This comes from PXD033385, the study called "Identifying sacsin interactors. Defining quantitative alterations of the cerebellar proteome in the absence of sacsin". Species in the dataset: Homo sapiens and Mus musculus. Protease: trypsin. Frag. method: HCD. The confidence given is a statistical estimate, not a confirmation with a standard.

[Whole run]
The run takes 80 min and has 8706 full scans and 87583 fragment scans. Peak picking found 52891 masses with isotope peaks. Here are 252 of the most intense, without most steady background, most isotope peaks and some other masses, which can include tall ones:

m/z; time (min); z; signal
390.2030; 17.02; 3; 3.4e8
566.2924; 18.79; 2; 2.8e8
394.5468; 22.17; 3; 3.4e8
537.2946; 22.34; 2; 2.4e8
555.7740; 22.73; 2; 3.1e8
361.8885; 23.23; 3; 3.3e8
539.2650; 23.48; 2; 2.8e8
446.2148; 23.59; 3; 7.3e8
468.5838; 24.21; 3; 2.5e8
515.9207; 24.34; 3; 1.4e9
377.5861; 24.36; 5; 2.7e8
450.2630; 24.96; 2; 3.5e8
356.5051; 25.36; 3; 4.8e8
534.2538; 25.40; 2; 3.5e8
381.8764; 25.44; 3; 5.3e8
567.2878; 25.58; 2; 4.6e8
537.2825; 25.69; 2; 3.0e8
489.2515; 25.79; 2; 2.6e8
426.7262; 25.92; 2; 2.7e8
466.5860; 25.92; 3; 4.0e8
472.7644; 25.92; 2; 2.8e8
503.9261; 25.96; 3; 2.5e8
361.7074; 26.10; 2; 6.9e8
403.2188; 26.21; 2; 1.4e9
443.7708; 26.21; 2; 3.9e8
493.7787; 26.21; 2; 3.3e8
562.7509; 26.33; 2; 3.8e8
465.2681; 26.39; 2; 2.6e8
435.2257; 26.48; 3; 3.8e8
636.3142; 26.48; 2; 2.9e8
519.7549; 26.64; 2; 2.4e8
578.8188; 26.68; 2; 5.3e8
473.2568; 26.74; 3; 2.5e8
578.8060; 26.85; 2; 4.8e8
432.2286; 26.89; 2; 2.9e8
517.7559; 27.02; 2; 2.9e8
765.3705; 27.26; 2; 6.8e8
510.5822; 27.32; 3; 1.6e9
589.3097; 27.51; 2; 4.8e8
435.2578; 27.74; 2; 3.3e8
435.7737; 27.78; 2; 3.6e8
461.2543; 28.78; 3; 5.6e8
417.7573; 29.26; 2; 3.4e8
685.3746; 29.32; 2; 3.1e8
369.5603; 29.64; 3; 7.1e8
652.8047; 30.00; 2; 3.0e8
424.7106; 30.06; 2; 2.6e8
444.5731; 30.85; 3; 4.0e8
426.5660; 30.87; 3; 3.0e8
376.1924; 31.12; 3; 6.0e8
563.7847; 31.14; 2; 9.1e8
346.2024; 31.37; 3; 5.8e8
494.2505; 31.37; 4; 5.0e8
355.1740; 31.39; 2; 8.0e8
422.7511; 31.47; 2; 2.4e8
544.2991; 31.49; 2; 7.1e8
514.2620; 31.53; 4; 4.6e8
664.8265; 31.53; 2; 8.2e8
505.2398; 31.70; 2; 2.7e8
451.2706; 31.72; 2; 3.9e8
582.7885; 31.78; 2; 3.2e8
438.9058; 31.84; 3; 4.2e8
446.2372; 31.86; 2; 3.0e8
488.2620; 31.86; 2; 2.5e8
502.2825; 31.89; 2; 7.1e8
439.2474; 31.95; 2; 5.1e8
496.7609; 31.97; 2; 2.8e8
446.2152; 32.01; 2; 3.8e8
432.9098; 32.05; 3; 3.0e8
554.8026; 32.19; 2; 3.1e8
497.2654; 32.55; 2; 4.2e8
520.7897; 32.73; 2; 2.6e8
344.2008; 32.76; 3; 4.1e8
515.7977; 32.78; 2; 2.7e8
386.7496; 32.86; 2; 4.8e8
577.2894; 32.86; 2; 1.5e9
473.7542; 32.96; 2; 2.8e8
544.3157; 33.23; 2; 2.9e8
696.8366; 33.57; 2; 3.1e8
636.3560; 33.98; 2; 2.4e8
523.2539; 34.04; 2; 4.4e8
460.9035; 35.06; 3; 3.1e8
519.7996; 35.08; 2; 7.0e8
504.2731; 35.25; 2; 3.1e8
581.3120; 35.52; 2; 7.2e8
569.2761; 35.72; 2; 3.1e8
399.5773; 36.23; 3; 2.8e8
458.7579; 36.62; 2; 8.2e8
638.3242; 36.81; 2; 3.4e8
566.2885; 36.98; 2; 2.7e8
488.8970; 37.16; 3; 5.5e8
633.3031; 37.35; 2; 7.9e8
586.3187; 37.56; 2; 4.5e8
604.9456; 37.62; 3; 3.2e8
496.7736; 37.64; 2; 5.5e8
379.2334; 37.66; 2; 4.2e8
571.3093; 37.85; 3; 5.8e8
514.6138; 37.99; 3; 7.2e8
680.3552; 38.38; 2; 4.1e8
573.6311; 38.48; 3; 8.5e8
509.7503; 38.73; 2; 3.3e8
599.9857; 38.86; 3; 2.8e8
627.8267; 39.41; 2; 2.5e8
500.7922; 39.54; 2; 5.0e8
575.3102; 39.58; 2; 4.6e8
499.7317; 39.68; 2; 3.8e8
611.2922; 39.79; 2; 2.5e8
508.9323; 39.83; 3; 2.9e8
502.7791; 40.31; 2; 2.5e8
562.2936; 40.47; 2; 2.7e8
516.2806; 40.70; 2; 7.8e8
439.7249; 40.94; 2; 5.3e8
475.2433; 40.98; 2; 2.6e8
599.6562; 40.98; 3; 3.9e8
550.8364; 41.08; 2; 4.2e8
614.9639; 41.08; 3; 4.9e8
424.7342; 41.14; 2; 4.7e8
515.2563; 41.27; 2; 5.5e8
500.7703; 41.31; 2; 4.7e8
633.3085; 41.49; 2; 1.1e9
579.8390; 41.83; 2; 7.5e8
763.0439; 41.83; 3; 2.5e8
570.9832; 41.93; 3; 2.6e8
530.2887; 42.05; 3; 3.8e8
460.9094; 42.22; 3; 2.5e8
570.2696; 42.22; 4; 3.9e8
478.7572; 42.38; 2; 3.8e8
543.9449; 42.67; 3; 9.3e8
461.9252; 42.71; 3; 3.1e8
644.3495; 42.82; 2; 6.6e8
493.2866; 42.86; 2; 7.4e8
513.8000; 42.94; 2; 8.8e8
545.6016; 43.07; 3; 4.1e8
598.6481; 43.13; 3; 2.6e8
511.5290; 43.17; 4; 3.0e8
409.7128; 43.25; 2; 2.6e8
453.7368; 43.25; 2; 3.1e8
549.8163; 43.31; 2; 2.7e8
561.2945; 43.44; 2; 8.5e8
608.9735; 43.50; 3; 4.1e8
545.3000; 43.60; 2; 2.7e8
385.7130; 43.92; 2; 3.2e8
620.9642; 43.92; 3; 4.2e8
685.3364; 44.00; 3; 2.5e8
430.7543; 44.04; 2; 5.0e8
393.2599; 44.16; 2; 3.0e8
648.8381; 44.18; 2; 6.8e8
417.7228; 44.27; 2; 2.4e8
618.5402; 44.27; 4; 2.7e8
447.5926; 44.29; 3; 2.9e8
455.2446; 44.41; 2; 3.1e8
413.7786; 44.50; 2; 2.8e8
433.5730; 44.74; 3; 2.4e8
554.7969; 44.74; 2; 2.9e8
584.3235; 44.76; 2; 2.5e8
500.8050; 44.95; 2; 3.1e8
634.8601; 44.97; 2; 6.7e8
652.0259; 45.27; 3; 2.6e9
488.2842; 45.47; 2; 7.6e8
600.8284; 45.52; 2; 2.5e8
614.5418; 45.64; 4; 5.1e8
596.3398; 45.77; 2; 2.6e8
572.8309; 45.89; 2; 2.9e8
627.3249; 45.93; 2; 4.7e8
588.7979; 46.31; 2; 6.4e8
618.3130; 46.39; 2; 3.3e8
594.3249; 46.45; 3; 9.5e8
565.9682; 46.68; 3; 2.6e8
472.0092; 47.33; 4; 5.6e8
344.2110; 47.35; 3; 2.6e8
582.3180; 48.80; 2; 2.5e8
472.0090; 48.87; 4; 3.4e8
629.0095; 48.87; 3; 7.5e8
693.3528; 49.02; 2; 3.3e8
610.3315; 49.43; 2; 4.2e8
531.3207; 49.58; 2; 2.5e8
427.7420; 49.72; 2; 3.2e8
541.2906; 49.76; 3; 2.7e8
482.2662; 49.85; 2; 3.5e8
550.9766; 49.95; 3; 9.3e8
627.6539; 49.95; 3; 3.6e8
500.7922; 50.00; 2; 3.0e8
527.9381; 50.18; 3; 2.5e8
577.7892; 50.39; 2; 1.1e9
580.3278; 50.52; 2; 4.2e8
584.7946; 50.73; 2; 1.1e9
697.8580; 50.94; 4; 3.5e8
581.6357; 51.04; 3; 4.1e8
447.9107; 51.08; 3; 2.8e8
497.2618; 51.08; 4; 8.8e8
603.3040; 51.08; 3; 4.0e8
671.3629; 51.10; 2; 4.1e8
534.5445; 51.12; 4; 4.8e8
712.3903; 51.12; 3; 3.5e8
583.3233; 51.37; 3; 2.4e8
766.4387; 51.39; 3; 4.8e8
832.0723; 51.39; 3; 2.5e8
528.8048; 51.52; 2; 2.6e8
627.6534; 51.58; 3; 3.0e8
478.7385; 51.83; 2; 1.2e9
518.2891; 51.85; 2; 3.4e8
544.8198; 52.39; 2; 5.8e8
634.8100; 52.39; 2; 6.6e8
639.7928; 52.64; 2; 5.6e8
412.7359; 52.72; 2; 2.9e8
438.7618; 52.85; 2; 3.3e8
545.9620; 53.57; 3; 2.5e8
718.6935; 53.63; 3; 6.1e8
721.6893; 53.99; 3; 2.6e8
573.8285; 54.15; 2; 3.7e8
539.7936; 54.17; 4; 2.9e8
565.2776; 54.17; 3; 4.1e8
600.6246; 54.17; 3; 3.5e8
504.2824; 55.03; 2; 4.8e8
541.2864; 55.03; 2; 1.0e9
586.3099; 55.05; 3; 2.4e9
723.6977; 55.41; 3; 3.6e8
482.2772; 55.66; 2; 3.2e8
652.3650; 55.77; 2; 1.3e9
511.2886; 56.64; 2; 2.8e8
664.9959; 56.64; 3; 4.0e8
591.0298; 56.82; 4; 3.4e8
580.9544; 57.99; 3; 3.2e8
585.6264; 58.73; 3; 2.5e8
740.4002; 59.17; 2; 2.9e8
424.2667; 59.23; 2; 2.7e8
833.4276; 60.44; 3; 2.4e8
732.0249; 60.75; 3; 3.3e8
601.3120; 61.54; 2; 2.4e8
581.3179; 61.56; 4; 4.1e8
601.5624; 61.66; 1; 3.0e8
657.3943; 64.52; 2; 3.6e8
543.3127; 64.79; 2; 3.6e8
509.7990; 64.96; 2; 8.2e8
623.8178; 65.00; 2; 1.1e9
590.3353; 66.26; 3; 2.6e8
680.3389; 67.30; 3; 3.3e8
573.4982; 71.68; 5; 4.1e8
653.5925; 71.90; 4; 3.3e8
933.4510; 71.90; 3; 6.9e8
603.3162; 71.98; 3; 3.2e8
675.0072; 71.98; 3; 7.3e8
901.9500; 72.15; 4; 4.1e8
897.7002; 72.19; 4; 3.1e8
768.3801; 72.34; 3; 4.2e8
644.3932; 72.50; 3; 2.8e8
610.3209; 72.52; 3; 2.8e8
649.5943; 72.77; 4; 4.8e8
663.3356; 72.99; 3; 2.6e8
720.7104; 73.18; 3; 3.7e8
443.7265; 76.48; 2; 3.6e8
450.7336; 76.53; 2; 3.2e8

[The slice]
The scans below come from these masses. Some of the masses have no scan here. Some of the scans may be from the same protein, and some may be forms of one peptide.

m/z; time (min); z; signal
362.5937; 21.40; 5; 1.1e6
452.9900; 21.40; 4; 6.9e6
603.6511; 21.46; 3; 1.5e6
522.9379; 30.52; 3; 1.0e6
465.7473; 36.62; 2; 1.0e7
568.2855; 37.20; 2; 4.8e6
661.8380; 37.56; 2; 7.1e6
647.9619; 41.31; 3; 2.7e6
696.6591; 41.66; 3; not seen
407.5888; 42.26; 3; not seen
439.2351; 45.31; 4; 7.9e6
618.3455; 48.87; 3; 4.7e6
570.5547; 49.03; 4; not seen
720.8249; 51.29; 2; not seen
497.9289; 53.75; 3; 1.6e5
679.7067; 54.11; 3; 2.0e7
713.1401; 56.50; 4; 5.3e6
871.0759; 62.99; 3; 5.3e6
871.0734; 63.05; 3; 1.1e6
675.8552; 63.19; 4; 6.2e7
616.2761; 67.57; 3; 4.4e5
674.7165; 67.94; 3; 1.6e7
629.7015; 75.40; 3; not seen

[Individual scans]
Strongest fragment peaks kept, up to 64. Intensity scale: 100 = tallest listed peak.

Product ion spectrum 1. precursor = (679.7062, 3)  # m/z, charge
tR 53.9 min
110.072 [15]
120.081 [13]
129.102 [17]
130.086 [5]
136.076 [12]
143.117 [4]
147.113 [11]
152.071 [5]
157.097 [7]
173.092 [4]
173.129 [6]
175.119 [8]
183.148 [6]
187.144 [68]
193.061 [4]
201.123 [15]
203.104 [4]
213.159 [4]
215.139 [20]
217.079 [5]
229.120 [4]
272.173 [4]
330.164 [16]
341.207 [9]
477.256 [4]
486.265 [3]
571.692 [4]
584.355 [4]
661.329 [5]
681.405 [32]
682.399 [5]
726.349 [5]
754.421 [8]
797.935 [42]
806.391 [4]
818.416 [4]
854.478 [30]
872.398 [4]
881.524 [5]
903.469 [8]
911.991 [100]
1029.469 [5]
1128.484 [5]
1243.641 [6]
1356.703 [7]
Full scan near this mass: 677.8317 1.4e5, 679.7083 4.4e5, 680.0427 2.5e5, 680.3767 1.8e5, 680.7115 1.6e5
Sequence: TLDISNNRLESLPAQLPR - very high
From: Oligodendrocyte-myelin glycoprotein (Omg, Q63912)
Assigned peaks: 173.13 internal IS-CO, 175.12 y1, 187.14 a2, 201.12 internal IS, 215.14 b2, 229.12 internal LD, 272.17 y2, 330.16 b3, 341.21 y6++, 486.27 internal RLES, 584.36 y5, 681.41 y6, 754.42 y13++, 797.94 y14++, 818.42 b15-NH3++, 854.48 y15++, 881.52 y8, 903.47 y16-NH3++, 911.99 y16++, 1243.64 b11, 1356.70 b12

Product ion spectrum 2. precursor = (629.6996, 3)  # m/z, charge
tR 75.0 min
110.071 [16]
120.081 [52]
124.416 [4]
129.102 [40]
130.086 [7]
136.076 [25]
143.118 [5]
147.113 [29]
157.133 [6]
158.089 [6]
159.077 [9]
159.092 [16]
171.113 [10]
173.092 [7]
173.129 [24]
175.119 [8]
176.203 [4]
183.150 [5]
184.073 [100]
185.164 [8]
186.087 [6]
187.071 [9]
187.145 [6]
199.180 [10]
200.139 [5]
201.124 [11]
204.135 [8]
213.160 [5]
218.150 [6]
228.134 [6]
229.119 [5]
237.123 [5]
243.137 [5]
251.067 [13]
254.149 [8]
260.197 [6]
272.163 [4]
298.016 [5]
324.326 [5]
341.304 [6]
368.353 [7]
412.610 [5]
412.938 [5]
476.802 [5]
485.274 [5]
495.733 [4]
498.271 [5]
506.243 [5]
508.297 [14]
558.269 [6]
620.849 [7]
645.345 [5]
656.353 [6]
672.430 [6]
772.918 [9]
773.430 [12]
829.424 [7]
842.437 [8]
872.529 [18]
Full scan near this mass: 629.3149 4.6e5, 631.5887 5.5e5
Sequence: no peptide assigned

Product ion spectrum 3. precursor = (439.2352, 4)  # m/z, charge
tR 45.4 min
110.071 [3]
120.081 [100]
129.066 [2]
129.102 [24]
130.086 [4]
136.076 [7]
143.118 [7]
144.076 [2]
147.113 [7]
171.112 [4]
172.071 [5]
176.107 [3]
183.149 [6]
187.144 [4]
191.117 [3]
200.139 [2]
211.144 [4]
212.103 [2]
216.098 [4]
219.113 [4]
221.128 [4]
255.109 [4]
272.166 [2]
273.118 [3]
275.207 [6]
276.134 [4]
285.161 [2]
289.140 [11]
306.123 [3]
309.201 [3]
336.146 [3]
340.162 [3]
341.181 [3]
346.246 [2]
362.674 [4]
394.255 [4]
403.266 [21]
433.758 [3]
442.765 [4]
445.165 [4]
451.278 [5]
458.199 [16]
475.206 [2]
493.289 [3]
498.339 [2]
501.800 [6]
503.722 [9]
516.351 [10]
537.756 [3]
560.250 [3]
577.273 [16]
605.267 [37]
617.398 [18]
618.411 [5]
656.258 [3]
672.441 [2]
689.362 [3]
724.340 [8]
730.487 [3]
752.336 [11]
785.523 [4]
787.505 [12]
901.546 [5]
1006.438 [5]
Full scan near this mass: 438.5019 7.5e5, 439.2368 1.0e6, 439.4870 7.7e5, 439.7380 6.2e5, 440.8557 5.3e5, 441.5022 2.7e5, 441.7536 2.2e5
Sequence: DREGFFTNGLTLGAKK - very high
From: Profilin-2 (Pfn2, Q9JJV2)
Assigned peaks: 120.08 imm(F), 129.07 internal GA, 129.10 y1-H2O, 130.09 y1-NH3, 143.12 internal GL-CO, 144.08 internal NG-CO, 147.11 y1, 171.11 internal GL, 172.07 internal NG, 200.14 internal AK, 216.10 internal TN, 255.11 b2-NH3, 273.12 internal TNG, 275.21 y2, 309.20 y6++, 346.25 y3, 394.26 y8++, 403.27 y4, 442.77 y9-NH3++, 451.28 y9++, 458.20 b4, 493.29 y10-NH3++, 501.80 y10++, 503.72 b9-H2O++, 516.35 y5, 577.27 a5, 605.27 b5, 617.40 y6, 724.34 a6, 730.49 y7, 752.34 b6, 787.51 y8, 901.55 y9, 1006.44 b9-H2O

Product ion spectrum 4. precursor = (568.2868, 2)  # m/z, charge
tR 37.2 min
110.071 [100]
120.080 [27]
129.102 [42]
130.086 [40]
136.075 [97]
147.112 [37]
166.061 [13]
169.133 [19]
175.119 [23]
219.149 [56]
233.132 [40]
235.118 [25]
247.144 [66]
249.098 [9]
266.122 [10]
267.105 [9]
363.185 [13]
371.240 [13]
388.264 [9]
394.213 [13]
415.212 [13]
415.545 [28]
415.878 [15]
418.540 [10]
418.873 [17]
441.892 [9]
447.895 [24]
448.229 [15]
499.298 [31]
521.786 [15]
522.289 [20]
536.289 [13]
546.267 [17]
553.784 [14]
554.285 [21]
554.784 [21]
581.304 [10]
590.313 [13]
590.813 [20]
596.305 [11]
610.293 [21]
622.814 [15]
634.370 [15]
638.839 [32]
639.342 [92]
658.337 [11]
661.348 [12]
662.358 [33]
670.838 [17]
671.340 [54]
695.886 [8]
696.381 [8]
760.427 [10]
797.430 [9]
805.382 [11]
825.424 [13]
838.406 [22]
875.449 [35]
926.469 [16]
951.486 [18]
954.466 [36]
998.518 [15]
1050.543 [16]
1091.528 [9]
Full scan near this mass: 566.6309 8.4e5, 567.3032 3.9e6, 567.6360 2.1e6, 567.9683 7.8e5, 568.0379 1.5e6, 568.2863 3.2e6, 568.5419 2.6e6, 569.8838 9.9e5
Sequence: M(ox)IDVNALTDK - high
From: Xaa-Pro aminopeptidase 1 (Xpnpep1, Q6P1B1)
Assigned peaks: 129.10 y1-H2O, 130.09 y1-NH3, 147.11 y1, 233.13 a2, 363.19 y3, 536.29 precursor-CH4SO++, 596.31 b6-CH4SO, 661.35 y6, 760.43 y7, 875.45 y8

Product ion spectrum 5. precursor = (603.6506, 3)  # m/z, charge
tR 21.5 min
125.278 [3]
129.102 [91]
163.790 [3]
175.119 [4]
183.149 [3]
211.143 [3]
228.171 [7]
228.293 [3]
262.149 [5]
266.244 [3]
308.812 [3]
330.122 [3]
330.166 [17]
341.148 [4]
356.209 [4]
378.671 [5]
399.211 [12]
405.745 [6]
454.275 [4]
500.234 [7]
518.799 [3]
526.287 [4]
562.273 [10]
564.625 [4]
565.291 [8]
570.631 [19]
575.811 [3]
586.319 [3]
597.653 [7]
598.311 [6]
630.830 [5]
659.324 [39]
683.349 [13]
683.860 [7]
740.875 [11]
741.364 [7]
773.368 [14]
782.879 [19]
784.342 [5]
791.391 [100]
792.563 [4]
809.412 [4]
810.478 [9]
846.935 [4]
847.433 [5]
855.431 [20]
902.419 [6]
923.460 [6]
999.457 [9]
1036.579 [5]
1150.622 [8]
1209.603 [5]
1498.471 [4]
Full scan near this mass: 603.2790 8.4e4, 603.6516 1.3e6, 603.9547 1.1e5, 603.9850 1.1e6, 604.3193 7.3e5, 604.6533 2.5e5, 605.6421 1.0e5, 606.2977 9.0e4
Sequence: VKTDRPLPENPYHSR - very high
From: NADH dehydrogenase [ubiquinone] 1 alpha subcomplex subunit 8 (Ndufa8, Q9DCJ5)
Assigned peaks: 175.12 y1, 211.14 b2-NH3, 228.17 b2, 262.15 y2, 330.17 y5++, 341.15 internal PEN, 378.67 y6-NH3++, 399.21 y3, 405.75 b7++, 454.28 b8++, 500.23 y8++, 518.80 b9++, 562.27 y4, 570.63 y14+++, 575.81 b10++, 597.65 precursor-H2O+++, 659.32 y5, 683.35 y11++, 740.88 y12++, 773.37 y6, 782.88 y13-NH3++, 791.39 y13++, 809.41 b14-NH3++, 810.48 b7, 846.94 y14-NH3++, 847.43 y14-NH3++ isotope, 855.43 y14++, 902.42 y7, 999.46 y8, 1036.58 b9, 1150.62 b10, 1209.60 y10

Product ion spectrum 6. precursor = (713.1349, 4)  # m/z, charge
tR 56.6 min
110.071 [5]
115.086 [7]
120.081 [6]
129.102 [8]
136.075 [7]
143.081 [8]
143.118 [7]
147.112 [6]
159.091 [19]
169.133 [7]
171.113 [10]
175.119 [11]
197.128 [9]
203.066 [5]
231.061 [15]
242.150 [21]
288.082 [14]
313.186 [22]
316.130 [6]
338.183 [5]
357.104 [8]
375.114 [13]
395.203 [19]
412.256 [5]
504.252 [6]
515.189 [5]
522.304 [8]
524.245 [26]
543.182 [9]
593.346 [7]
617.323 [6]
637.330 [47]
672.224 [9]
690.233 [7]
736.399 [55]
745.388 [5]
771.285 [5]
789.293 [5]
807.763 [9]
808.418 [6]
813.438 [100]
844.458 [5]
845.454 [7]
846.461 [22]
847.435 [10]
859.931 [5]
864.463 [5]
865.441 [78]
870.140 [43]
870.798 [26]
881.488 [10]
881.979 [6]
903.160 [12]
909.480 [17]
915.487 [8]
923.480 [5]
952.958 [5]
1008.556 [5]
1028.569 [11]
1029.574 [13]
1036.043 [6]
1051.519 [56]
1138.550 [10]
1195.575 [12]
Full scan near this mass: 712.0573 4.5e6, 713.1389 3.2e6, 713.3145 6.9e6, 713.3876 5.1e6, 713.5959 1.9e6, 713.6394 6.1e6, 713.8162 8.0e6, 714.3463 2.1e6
Sequence: AAVAVPNRPPDAVLRDATSLNQAALYR - high
From: Peroxisomal multifunctional enzyme type 2 (Hsd17b4, P51660)
Assigned peaks: 115.09 a2, 136.08 imm(Y), 143.08 b2, 175.12 y1, 242.15 b3, 313.19 b4, 338.18 y2, 412.26 b5, 522.30 y4, 593.35 y5, 813.44 y22+++, 846.46 y23+++, 870.14 y24+++, 881.49 y16++, 903.16 y25+++, 1036.04 y19++
Further peaks fit a co-eluting peptide: DDGSWEVIEGYR/2 at m/z 713.31, with 231.06 b2, 288.08 b3, 375.11 b4, 395.20 y3, 524.25 y4, 637.33 y5, 690.23 b6, 736.40 y6, 865.44 y7, 1051.52 y8, 1138.55 y9, 1195.58 y10

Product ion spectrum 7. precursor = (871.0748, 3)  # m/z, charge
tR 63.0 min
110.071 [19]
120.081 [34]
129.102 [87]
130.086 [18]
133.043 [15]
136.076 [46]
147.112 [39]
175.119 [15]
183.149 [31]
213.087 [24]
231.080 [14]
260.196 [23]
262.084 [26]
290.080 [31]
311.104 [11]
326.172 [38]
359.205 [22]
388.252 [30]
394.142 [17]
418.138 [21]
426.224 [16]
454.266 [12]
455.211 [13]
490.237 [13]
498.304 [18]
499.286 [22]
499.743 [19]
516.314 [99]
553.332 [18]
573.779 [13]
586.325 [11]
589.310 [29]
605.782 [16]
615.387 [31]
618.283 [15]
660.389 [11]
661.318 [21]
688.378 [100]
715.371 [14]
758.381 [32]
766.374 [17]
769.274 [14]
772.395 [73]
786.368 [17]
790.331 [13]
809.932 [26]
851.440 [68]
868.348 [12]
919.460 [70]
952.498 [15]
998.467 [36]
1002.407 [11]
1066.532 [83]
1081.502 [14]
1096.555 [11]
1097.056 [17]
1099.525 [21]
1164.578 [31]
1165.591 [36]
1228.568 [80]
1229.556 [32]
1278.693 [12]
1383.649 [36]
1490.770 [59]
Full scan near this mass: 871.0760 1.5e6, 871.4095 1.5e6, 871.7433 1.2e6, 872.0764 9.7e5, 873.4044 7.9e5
Sequence: RGFEVVYM(ox)TEPIDEYC(triox)VQQLK - high
From: Heat shock protein HSP 90-beta (Hsp90ab1, P11499)
Assigned peaks: 120.08 imm(F), 129.10 y1-H2O, 130.09 y1-NH3, 136.08 imm(Y), 147.11 y1, 260.20 y2, 311.10 internal YM(ox), 326.17 internal PID, 388.25 y3, 426.22 b7++, 455.21 internal EPID, 490.24 b4, 498.30 y4-H2O, 499.29 y4-NH3, 499.74 b8++, 516.31 y4, 589.31 b5, 605.78 b10-H2O++, 615.39 y5, 688.38 b6, 766.37 y6, 769.27 internal PIDEYC(triox), 851.44 b7, 998.47 b8, 1099.53 b9, 1228.57 b10, 1383.65 y11

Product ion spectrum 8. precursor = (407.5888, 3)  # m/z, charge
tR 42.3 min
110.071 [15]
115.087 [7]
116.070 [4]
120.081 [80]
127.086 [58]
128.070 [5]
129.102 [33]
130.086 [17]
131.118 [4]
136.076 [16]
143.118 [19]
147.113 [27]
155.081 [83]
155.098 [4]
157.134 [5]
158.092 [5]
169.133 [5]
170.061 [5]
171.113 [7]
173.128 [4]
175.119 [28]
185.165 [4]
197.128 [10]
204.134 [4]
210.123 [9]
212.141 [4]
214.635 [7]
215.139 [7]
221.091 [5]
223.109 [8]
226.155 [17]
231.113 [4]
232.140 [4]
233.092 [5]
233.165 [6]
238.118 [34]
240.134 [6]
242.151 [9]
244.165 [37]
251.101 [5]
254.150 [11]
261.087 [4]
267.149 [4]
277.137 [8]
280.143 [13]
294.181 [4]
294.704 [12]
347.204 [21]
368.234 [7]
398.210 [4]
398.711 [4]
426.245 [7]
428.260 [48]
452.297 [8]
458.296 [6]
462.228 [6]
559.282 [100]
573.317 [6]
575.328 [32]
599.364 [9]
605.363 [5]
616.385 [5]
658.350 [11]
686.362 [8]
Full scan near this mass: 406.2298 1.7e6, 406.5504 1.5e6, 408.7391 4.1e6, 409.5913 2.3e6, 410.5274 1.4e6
Sequence: KRIAFFTLPK - high
From: Regulator of nonsense transcripts 1 (Upf1, Q9EPU0)
Assigned peaks: 120.08 imm(F), 129.10 y1-H2O, 130.09 y1-NH3, 147.11 y1, 226.16 y2-H2O, 244.17 y2, 294.18 y5-H2O++, 452.30 b4-NH3, 458.30 y4, 599.36 b5-NH3, 605.36 y5, 616.39 b5

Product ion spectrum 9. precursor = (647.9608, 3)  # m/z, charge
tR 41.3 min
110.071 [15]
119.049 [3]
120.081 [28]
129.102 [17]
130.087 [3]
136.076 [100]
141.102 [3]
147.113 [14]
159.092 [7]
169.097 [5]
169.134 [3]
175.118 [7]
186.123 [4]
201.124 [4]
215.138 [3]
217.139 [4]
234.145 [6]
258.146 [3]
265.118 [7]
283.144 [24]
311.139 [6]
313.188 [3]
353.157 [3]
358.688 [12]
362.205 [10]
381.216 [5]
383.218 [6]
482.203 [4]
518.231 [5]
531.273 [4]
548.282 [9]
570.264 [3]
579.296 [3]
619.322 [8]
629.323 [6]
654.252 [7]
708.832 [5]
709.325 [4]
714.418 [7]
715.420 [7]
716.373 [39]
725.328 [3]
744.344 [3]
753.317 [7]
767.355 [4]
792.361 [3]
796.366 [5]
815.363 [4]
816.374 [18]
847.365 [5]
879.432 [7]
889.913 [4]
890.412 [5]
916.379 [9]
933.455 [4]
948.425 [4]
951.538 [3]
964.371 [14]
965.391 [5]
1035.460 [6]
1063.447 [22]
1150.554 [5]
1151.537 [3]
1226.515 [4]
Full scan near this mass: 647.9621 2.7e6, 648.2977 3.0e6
Sequence: YFSGAHEGDVYPAWSQK - very high
From: Zinc finger and BTB domain-containing protein 7A (Zbtb7a, O88939)
Assigned peaks: 110.07 imm(H), 120.08 imm(F), 129.10 y1-H2O, 130.09 y1-NH3, 136.08 imm(Y), 141.10 internal PA-CO, 147.11 y1, 159.09 imm(W), 169.10 internal PA, 258.15 y2-NH3, 283.14 a2, 311.14 b2, 353.16 internal SGAH, 358.69 y6++, 362.21 y3, 548.28 y4, 570.26 internal PAWSQ, 619.32 y5, 708.83 y12++, 716.37 y6, 744.34 y13++, 816.37 y15++, 879.43 y7, 889.91 y16++, 890.41 y16++ isotope, 964.37 b9, 1035.46 a10, 1063.45 b10, 1150.55 y10, 1226.52 b11

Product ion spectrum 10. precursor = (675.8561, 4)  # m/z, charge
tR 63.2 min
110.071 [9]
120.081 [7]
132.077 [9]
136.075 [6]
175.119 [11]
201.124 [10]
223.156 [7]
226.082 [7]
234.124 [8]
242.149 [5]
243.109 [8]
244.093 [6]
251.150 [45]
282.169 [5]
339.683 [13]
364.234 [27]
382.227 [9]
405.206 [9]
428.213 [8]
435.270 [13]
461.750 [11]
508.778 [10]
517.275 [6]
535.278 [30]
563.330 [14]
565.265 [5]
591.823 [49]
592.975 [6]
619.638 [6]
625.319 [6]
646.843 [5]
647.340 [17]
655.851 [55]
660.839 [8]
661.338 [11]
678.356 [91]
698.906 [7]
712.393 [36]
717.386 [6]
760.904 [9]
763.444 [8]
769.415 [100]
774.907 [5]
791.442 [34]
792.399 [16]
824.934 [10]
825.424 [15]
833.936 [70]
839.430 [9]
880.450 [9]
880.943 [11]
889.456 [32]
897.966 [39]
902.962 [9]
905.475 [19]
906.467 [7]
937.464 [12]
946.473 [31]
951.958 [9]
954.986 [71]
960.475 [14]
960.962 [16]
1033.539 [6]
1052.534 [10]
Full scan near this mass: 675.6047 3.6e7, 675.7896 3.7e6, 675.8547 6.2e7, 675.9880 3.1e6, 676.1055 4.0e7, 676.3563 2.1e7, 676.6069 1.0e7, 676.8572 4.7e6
Sequence: LHIAQDINQENLQLFLGSYNGRR with an M+1 precursor - high
From: Protein NDRG3 (Ndrg3, Q9QYF9)
Assigned peaks: 110.07 imm(H), 120.08 imm(F), 136.08 imm(Y), 175.12 y1, 223.16 a2, 242.15 internal LQ, 243.11 internal NQ, 244.09 internal QD, 251.15 b2, 282.17 b5++, 339.68 b6++, 364.23 b3, 405.21 y7++, 428.21 internal IAQD, 435.27 b4, 461.75 y8++, 517.28 b9++, 535.28 y9++, 563.33 b5, 591.82 y10++, 646.84 y11-H2O++, 647.34 y11-NH3++, 655.85 y11++, 678.36 b6, 712.39 y12++, 760.90 y13-NH3++, 763.44 a7, 769.42 y13++, 791.44 b7, 824.93 y14-H2O++, 825.42 y14-NH3++, 833.94 y14++, 880.94 b15-NH3++, 889.46 b15++, 897.97 y15++, 905.48 b8, 946.47 y16-NH3++, 954.99 y16++, 1033.54 b9, 1052.53 y9-NH3

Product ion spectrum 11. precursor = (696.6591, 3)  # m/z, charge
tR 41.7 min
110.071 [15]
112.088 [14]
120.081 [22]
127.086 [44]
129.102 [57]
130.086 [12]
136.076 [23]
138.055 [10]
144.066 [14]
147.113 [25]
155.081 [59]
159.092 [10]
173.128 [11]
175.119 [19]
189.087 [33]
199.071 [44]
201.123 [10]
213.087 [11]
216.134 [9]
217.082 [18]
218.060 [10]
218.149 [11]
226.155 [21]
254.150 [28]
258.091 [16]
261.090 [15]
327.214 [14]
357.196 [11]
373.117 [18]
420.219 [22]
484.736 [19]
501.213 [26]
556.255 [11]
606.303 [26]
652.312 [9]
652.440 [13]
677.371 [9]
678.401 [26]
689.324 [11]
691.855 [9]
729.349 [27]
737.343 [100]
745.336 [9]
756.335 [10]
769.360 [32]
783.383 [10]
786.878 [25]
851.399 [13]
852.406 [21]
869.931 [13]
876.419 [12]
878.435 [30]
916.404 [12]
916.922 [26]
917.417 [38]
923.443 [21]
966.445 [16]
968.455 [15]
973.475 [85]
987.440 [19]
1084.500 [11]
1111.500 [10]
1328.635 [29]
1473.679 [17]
Sequence: GPVMEVPC(cam)DKPFPEEQAR with an M+2 precursor - high
From: Calcium/calmodulin-dependent protein kinase kinase 1 (Camkk1, Q8VBY2)
Assigned peaks: 112.09 imm(R-NH3), 120.08 imm(F), 127.09 a2, 155.08 b2, 175.12 y1, 226.16 a3, 254.15 b3, 373.12 internal PC(cam)D, 501.21 internal PC(cam)DK, 729.35 y6, 737.34 y12++, 745.34 internal PC(cam)DKPF, 786.88 y13++, 851.40 y14++, 876.42 y7, 916.92 y15++, 917.42 y15++ isotope, 966.45 y16++, 973.48 y8, 1473.68 y12

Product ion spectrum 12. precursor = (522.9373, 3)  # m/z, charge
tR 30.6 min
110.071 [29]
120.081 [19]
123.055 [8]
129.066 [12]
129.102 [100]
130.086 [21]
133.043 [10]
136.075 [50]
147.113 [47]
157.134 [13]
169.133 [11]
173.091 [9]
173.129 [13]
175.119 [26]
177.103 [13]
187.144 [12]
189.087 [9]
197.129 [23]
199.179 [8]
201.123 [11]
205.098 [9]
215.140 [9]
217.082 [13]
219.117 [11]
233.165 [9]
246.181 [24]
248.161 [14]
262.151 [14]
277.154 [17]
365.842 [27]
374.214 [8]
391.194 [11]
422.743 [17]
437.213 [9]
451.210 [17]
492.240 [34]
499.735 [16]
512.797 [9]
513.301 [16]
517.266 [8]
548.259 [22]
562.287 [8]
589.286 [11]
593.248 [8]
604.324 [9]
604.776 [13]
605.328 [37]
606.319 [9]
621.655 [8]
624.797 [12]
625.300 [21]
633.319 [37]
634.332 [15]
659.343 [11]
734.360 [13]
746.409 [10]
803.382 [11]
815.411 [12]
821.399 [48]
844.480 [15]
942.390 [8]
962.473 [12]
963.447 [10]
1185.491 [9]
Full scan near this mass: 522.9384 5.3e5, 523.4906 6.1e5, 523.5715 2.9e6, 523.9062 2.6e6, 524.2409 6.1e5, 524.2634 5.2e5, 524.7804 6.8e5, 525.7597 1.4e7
Sequence: KTSTSGAISELTESR - very high
From: Cytospin-B (Specc1, Q5SXY1)
Assigned peaks: 175.12 y1, 262.15 y2, 391.19 y3, 492.24 y4, 517.27 precursor-NH3+++, 562.29 b6, 605.33 y5, 633.32 b7, 734.36 y6, 746.41 b8, 803.38 y7-H2O, 815.41 b9-H2O, 821.40 y7, 962.47 b10

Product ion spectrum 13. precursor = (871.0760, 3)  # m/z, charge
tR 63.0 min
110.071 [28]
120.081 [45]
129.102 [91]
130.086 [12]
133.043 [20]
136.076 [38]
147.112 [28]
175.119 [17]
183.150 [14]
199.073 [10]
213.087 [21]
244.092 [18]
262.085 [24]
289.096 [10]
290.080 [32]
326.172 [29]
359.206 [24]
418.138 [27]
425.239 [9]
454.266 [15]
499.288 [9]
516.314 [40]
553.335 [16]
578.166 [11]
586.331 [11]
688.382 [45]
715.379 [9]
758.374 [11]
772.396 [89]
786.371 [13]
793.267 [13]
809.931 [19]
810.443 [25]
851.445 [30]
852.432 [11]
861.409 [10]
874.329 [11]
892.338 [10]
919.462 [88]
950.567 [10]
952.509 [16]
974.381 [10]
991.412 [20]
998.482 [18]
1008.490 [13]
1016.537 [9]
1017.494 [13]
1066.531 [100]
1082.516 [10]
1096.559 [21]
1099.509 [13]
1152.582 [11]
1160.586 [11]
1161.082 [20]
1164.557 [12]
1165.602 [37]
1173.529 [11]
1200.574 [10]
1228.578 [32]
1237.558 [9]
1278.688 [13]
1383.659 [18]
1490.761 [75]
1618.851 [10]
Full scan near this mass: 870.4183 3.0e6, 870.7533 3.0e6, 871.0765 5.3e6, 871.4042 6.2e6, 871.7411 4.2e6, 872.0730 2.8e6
Sequence: RGFEVVYM(ox)TEPIDEYC(triox)VQQLK - very low
From: Heat shock protein HSP 90-beta (Hsp90ab1, P11499), if the peptide is right
Assigned peaks: 120.08 imm(F), 129.10 y1-H2O, 130.09 y1-NH3, 136.08 imm(Y), 147.11 y1, 326.17 internal PID, 499.29 y4-NH3, 516.31 y4, 688.38 b6, 851.45 b7, 998.48 b8, 1082.52 b9-NH3, 1099.51 b9, 1173.53 y9, 1200.57 a10, 1228.58 b10, 1383.66 y11

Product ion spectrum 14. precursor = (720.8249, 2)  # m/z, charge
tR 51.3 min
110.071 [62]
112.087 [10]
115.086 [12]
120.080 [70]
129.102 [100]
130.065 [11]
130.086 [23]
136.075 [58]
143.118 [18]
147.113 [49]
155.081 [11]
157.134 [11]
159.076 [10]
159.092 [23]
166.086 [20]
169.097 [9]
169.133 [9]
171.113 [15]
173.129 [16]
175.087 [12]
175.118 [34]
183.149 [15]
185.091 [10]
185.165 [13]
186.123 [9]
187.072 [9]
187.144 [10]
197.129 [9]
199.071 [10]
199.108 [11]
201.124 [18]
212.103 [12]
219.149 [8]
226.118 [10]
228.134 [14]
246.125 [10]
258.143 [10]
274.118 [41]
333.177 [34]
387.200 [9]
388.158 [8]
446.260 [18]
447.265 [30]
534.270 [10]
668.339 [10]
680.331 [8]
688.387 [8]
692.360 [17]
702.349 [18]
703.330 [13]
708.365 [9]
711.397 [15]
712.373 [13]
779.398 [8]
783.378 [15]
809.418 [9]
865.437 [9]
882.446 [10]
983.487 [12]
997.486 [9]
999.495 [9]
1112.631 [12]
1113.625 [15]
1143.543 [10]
Sequence: unassigned

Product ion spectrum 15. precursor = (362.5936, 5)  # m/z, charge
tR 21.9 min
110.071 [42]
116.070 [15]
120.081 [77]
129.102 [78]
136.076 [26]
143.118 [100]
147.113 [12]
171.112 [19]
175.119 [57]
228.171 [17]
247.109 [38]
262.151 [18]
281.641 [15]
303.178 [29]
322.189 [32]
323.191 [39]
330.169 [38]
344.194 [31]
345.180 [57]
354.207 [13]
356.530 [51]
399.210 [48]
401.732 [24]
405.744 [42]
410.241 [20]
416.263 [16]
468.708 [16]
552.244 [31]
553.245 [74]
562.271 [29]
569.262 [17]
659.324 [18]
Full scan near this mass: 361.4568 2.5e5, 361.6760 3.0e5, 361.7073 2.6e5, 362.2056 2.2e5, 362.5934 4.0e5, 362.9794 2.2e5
Same neutral mass as scan 5, at another charge and at about the same time. Shared peaks include that scan's b2, b7++, y1, y2, y3, y4, y5 and y5++.
Sequence: VKTDRPLPENPYHSR - very high
From: NADH dehydrogenase [ubiquinone] 1 alpha subcomplex subunit 8 (Ndufa8, Q9DCJ5)
Assigned peaks: 110.07 imm(H), 136.08 imm(Y), 175.12 y1, 228.17 b2, 262.15 y2, 281.64 y4++, 303.18 b8+++, 330.17 y5++, 345.18 internal KTD, 399.21 y3, 405.74 b7++, 562.27 y4, 659.32 y5

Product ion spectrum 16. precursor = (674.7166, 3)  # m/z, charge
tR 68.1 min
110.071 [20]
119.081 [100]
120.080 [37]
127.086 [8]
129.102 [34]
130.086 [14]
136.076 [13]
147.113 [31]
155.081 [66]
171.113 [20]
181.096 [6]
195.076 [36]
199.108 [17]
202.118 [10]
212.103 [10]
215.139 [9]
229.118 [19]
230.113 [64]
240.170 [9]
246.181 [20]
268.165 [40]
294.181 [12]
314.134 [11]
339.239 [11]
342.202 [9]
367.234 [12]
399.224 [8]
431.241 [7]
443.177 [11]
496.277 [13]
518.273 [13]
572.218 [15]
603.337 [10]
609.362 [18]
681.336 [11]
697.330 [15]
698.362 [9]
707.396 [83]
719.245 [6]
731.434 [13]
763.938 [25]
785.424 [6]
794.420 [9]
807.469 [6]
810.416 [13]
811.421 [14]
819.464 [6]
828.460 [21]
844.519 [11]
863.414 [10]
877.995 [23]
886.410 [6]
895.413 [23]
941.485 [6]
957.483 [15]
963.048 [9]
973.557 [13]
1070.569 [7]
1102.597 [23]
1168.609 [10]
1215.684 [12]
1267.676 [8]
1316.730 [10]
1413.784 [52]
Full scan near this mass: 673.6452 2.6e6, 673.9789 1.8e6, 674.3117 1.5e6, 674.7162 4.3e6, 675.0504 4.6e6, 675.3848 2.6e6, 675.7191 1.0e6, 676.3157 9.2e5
Sequence: PGIVELPTLEELKVEEVK - very high
From: NADH dehydrogenase [ubiquinone] 1 alpha subcomplex subunit 8 (Ndufa8, Q9DCJ5)
Assigned peaks: 127.09 a2, 129.10 y1-H2O, 130.09 y1-NH3, 147.11 y1, 155.08 b2, 171.11 internal GI, 181.10 internal PT-H2O, 199.11 internal PT, 215.14 internal TL, 229.12 internal VE, 240.17 a3, 246.18 y2, 268.17 b3, 339.24 a4, 342.20 internal IVE, 367.23 b4, 399.22 internal GIVE, 496.28 b5, 603.34 y5, 609.36 b6, 707.40 y12++, 731.43 y6, 763.94 y13++, 807.47 b8, 828.46 y14++, 844.52 y7, 878.00 y15++, 963.05 y17++, 973.56 y8, 1102.60 y9, 1215.68 y10, 1316.73 y11, 1413.78 y12

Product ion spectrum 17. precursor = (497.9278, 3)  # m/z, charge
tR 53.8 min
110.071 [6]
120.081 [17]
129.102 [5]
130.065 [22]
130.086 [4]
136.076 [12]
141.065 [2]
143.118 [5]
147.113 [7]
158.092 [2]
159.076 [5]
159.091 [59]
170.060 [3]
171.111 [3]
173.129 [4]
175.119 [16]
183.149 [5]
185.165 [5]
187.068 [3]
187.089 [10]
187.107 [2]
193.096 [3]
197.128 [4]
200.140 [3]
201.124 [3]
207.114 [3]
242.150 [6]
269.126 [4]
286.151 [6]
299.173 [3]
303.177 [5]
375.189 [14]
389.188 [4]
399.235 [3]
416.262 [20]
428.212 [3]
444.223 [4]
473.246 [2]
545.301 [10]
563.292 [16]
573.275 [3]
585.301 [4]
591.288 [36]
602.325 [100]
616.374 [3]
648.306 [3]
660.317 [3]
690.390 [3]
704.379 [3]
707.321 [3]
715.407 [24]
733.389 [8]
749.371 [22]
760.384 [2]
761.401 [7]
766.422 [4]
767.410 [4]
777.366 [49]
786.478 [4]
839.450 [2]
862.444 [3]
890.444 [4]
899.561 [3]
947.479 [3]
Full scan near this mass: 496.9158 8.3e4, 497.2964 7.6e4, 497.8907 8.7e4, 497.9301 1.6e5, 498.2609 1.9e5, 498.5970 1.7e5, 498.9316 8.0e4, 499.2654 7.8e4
Sequence: ERASFWLGELQR - very high
From: Transportin-3 (Tnpo3, Q6P2B1)
Assigned peaks: 120.08 imm(F), 141.07 internal AS-H2O, 143.12 internal LG-CO, 158.09 y1-NH3, 159.08 internal AS, 159.09 imm(W), 171.11 internal LG, 175.12 y1, 242.15 internal LQ, 269.13 b2-NH3, 286.15 b2, 303.18 y2, 389.19 b6++, 399.24 y3-NH3, 416.26 y3, 428.21 internal GELQ, 444.22 b4, 545.30 y4, 563.29 a5, 573.28 b5-H2O, 585.30 y5-NH3, 591.29 b5, 602.33 y5, 715.41 y6, 749.37 a6, 777.37 b6, 890.44 b7, 947.48 b8

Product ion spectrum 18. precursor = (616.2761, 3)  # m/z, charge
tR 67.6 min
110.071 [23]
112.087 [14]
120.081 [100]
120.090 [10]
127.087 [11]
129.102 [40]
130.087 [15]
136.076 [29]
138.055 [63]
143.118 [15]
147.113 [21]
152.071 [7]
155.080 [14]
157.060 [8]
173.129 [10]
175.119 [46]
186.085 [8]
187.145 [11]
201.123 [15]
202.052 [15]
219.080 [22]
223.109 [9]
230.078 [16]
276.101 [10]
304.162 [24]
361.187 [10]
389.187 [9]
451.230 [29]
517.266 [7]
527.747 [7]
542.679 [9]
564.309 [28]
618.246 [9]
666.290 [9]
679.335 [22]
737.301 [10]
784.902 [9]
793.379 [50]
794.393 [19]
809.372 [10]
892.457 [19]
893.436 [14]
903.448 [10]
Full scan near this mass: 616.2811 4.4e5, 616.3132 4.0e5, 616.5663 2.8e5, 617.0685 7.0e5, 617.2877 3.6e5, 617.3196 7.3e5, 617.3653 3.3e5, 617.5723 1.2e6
Sequence: no confident match

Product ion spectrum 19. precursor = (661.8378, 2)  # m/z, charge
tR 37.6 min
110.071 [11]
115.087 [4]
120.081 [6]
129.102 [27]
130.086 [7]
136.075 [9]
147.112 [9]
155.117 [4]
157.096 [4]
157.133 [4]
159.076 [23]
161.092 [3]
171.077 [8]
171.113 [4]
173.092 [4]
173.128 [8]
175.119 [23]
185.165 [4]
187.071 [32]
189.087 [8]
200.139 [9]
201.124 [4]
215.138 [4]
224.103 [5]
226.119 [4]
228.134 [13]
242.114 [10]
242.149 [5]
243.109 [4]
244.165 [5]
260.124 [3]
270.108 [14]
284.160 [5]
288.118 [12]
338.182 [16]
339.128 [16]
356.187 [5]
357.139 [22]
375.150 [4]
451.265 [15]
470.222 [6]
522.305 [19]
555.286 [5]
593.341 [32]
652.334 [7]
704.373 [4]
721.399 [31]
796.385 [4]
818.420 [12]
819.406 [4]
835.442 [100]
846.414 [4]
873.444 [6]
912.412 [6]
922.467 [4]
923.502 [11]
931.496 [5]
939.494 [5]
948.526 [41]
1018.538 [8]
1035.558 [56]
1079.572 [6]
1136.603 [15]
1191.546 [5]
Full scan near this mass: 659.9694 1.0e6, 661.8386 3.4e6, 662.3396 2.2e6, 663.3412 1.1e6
Relative to scan 6, this peptide measures about 1526.85 Da lighter. The peaks in common include that scan's y1, y2, y4 and y5.
Sequence: DATSLNQAALYR - very high
From: Peroxisomal multifunctional enzyme type 2 (Hsd17b4, P51660)
Assigned peaks: 136.08 imm(Y), 159.08 a2, 161.09 internal TS-CO, 171.08 internal TS-H2O, 173.09 internal AT, 173.13 internal SL-CO, 175.12 y1, 187.07 b2, 189.09 internal TS, 200.14 internal LN-CO, 201.12 internal SL, 228.13 internal LN, 243.11 internal NQ, 260.12 a3, 270.11 b3-H2O, 288.12 b3, 338.18 y2, 357.14 b4-H2O, 375.15 b4, 451.27 y3, 470.22 b5-H2O, 522.31 y4, 593.34 y5, 704.37 y6-NH3, 721.40 y6, 818.42 y7-NH3, 835.44 y7, 931.50 y8-NH3, 948.53 y8, 1018.54 y9-NH3, 1035.56 y9, 1136.60 y10

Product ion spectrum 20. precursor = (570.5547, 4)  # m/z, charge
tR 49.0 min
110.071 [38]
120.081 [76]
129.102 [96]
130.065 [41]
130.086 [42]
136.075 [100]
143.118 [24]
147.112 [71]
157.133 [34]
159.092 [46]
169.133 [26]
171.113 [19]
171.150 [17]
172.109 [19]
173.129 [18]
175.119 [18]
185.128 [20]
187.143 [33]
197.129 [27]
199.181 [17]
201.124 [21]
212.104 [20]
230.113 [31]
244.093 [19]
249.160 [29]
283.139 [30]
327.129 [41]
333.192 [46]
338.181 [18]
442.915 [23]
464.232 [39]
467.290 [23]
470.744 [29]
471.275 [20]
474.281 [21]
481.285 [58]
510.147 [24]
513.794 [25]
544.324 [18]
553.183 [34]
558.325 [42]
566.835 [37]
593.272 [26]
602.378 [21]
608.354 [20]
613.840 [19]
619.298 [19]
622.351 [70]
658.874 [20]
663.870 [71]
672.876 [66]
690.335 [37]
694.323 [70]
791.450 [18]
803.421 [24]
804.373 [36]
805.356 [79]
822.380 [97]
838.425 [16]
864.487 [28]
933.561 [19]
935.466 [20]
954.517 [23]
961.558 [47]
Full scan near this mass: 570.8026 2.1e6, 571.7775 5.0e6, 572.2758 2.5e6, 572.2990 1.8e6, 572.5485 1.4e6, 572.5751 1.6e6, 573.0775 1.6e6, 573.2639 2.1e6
Sequence: VRFAKPVYPGQTLQTEMWK - very high
From: Peroxisomal multifunctional enzyme type 2 (Hsd17b4, P51660)
Assigned peaks: 120.08 b2-NH3++, 129.10 y1-H2O, 130.09 y1-NH3, 136.08 imm(Y), 147.11 y1, 159.09 imm(W), 169.13 internal PV-CO, 197.13 internal PV, 212.10 internal QT-H2O, 230.11 internal QT, 283.14 internal PGQ, 333.19 y2, 464.23 y3, 474.28 b4, 481.29 b8++, 558.33 b10++, 593.27 y4, 602.38 b5, 613.84 b11-NH3++, 622.35 b11++, 663.87 b12-H2O++, 672.88 b12++, 694.32 y5, 804.37 y6-H2O, 805.36 y6-NH3, 822.38 y6, 933.56 a8, 935.47 y7, 961.56 b8

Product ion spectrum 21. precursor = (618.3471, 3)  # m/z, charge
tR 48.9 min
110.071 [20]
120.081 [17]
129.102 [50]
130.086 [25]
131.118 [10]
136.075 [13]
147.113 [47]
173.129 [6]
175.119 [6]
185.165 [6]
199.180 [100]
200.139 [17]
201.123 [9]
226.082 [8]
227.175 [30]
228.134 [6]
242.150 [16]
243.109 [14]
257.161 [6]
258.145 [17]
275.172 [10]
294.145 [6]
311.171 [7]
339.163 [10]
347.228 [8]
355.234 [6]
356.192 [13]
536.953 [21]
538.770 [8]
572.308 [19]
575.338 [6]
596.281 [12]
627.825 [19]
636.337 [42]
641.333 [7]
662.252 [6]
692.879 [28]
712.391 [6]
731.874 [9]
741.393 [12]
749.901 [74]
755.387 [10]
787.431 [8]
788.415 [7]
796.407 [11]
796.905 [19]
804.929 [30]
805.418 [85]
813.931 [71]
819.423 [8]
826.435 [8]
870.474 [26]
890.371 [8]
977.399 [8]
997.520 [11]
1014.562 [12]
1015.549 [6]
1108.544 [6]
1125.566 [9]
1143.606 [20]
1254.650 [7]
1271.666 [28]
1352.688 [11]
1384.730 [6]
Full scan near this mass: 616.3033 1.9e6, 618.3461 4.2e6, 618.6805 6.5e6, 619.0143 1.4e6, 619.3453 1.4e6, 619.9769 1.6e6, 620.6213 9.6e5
Sequence: LLQNIQENIRENLQK - very high
From: Immunity-related GTPase family M protein 1 (Irgm1, Q60766)
Assigned peaks: 129.10 y1-H2O, 130.09 y1-NH3, 147.11 y1, 199.18 a2, 200.14 internal NI-CO, 227.18 b2, 228.13 internal NI, 242.15 internal LQ, 243.11 internal QN, 257.16 y2-H2O, 258.15 y2-NH3, 275.17 y2, 355.23 b3, 356.19 internal LQN, 572.31 y9++, 627.83 y10-NH3++, 636.34 y10++, 692.88 y11++, 741.39 y12-NH3++, 749.90 y12++, 804.93 y13-H2O++, 805.42 y13-NH3++, 813.93 y13++, 870.47 y14++, 1014.56 y8, 1143.61 y9, 1254.65 y10-NH3, 1271.67 y10

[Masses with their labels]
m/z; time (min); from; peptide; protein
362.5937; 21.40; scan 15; VKTDRPLPENPYHSR; Ndufa8
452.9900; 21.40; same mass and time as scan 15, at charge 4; VKTDRPLPENPYHSR; Ndufa8
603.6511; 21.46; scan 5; VKTDRPLPENPYHSR; Ndufa8
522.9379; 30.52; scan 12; KTSTSGAISELTESR; Specc1
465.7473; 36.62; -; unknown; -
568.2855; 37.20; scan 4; M(ox)IDVNALTDK; Xpnpep1
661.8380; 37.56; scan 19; DATSLNQAALYR; Hsd17b4
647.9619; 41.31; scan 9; YFSGAHEGDVYPAWSQK; Zbtb7a
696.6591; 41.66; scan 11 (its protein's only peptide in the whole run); GPVMEVPC(cam)DKPFPEEQAR with an M+2 precursor; Camkk1 (rests on one peptide)
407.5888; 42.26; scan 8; KRIAFFTLPK; Upf1
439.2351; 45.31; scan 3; DREGFFTNGLTLGAKK; Pfn2
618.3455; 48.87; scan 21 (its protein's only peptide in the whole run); LLQNIQENIRENLQK; Irgm1 (rests on one peptide)
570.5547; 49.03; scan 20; VRFAKPVYPGQTLQTEMWK; Hsd17b4
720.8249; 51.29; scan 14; unknown; -
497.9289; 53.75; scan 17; ERASFWLGELQR; Tnpo3
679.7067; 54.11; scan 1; TLDISNNRLESLPAQLPR; Omg
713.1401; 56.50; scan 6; AAVAVPNRPPDAVLRDATSLNQAALYR; Hsd17b4
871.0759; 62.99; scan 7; RGFEVVYM(ox)TEPIDEYC(triox)VQQLK; Hsp90ab1
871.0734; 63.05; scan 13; RGFEVVYM(ox)TEPIDEYC(triox)VQQLK (only a guess); Hsp90ab1, if the peptide is right
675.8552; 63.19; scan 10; LHIAQDINQENLQLFLGSYNGRR with an M+1 precursor; Ndrg3
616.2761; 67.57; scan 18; unknown; -
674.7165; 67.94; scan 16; PGIVELPTLEELKVEEVK; Ndufa8
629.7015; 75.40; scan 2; unknown; -

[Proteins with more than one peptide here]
- Scans 5, 15 and 16: 2 peptides of NADH dehydrogenase [ubiquinone] 1 alpha subcomplex subunit 8 (Ndufa8, Q9DCJ5). These scans cover residues 2-19 and 131-145 of its 172 residues.
- Scans 6, 19 and 20: 3 peptides of Peroxisomal multifunctional enzyme type 2 (Hsd17b4, P51660). These scans cover residues 479-505 and 560-578 of its 735 residues.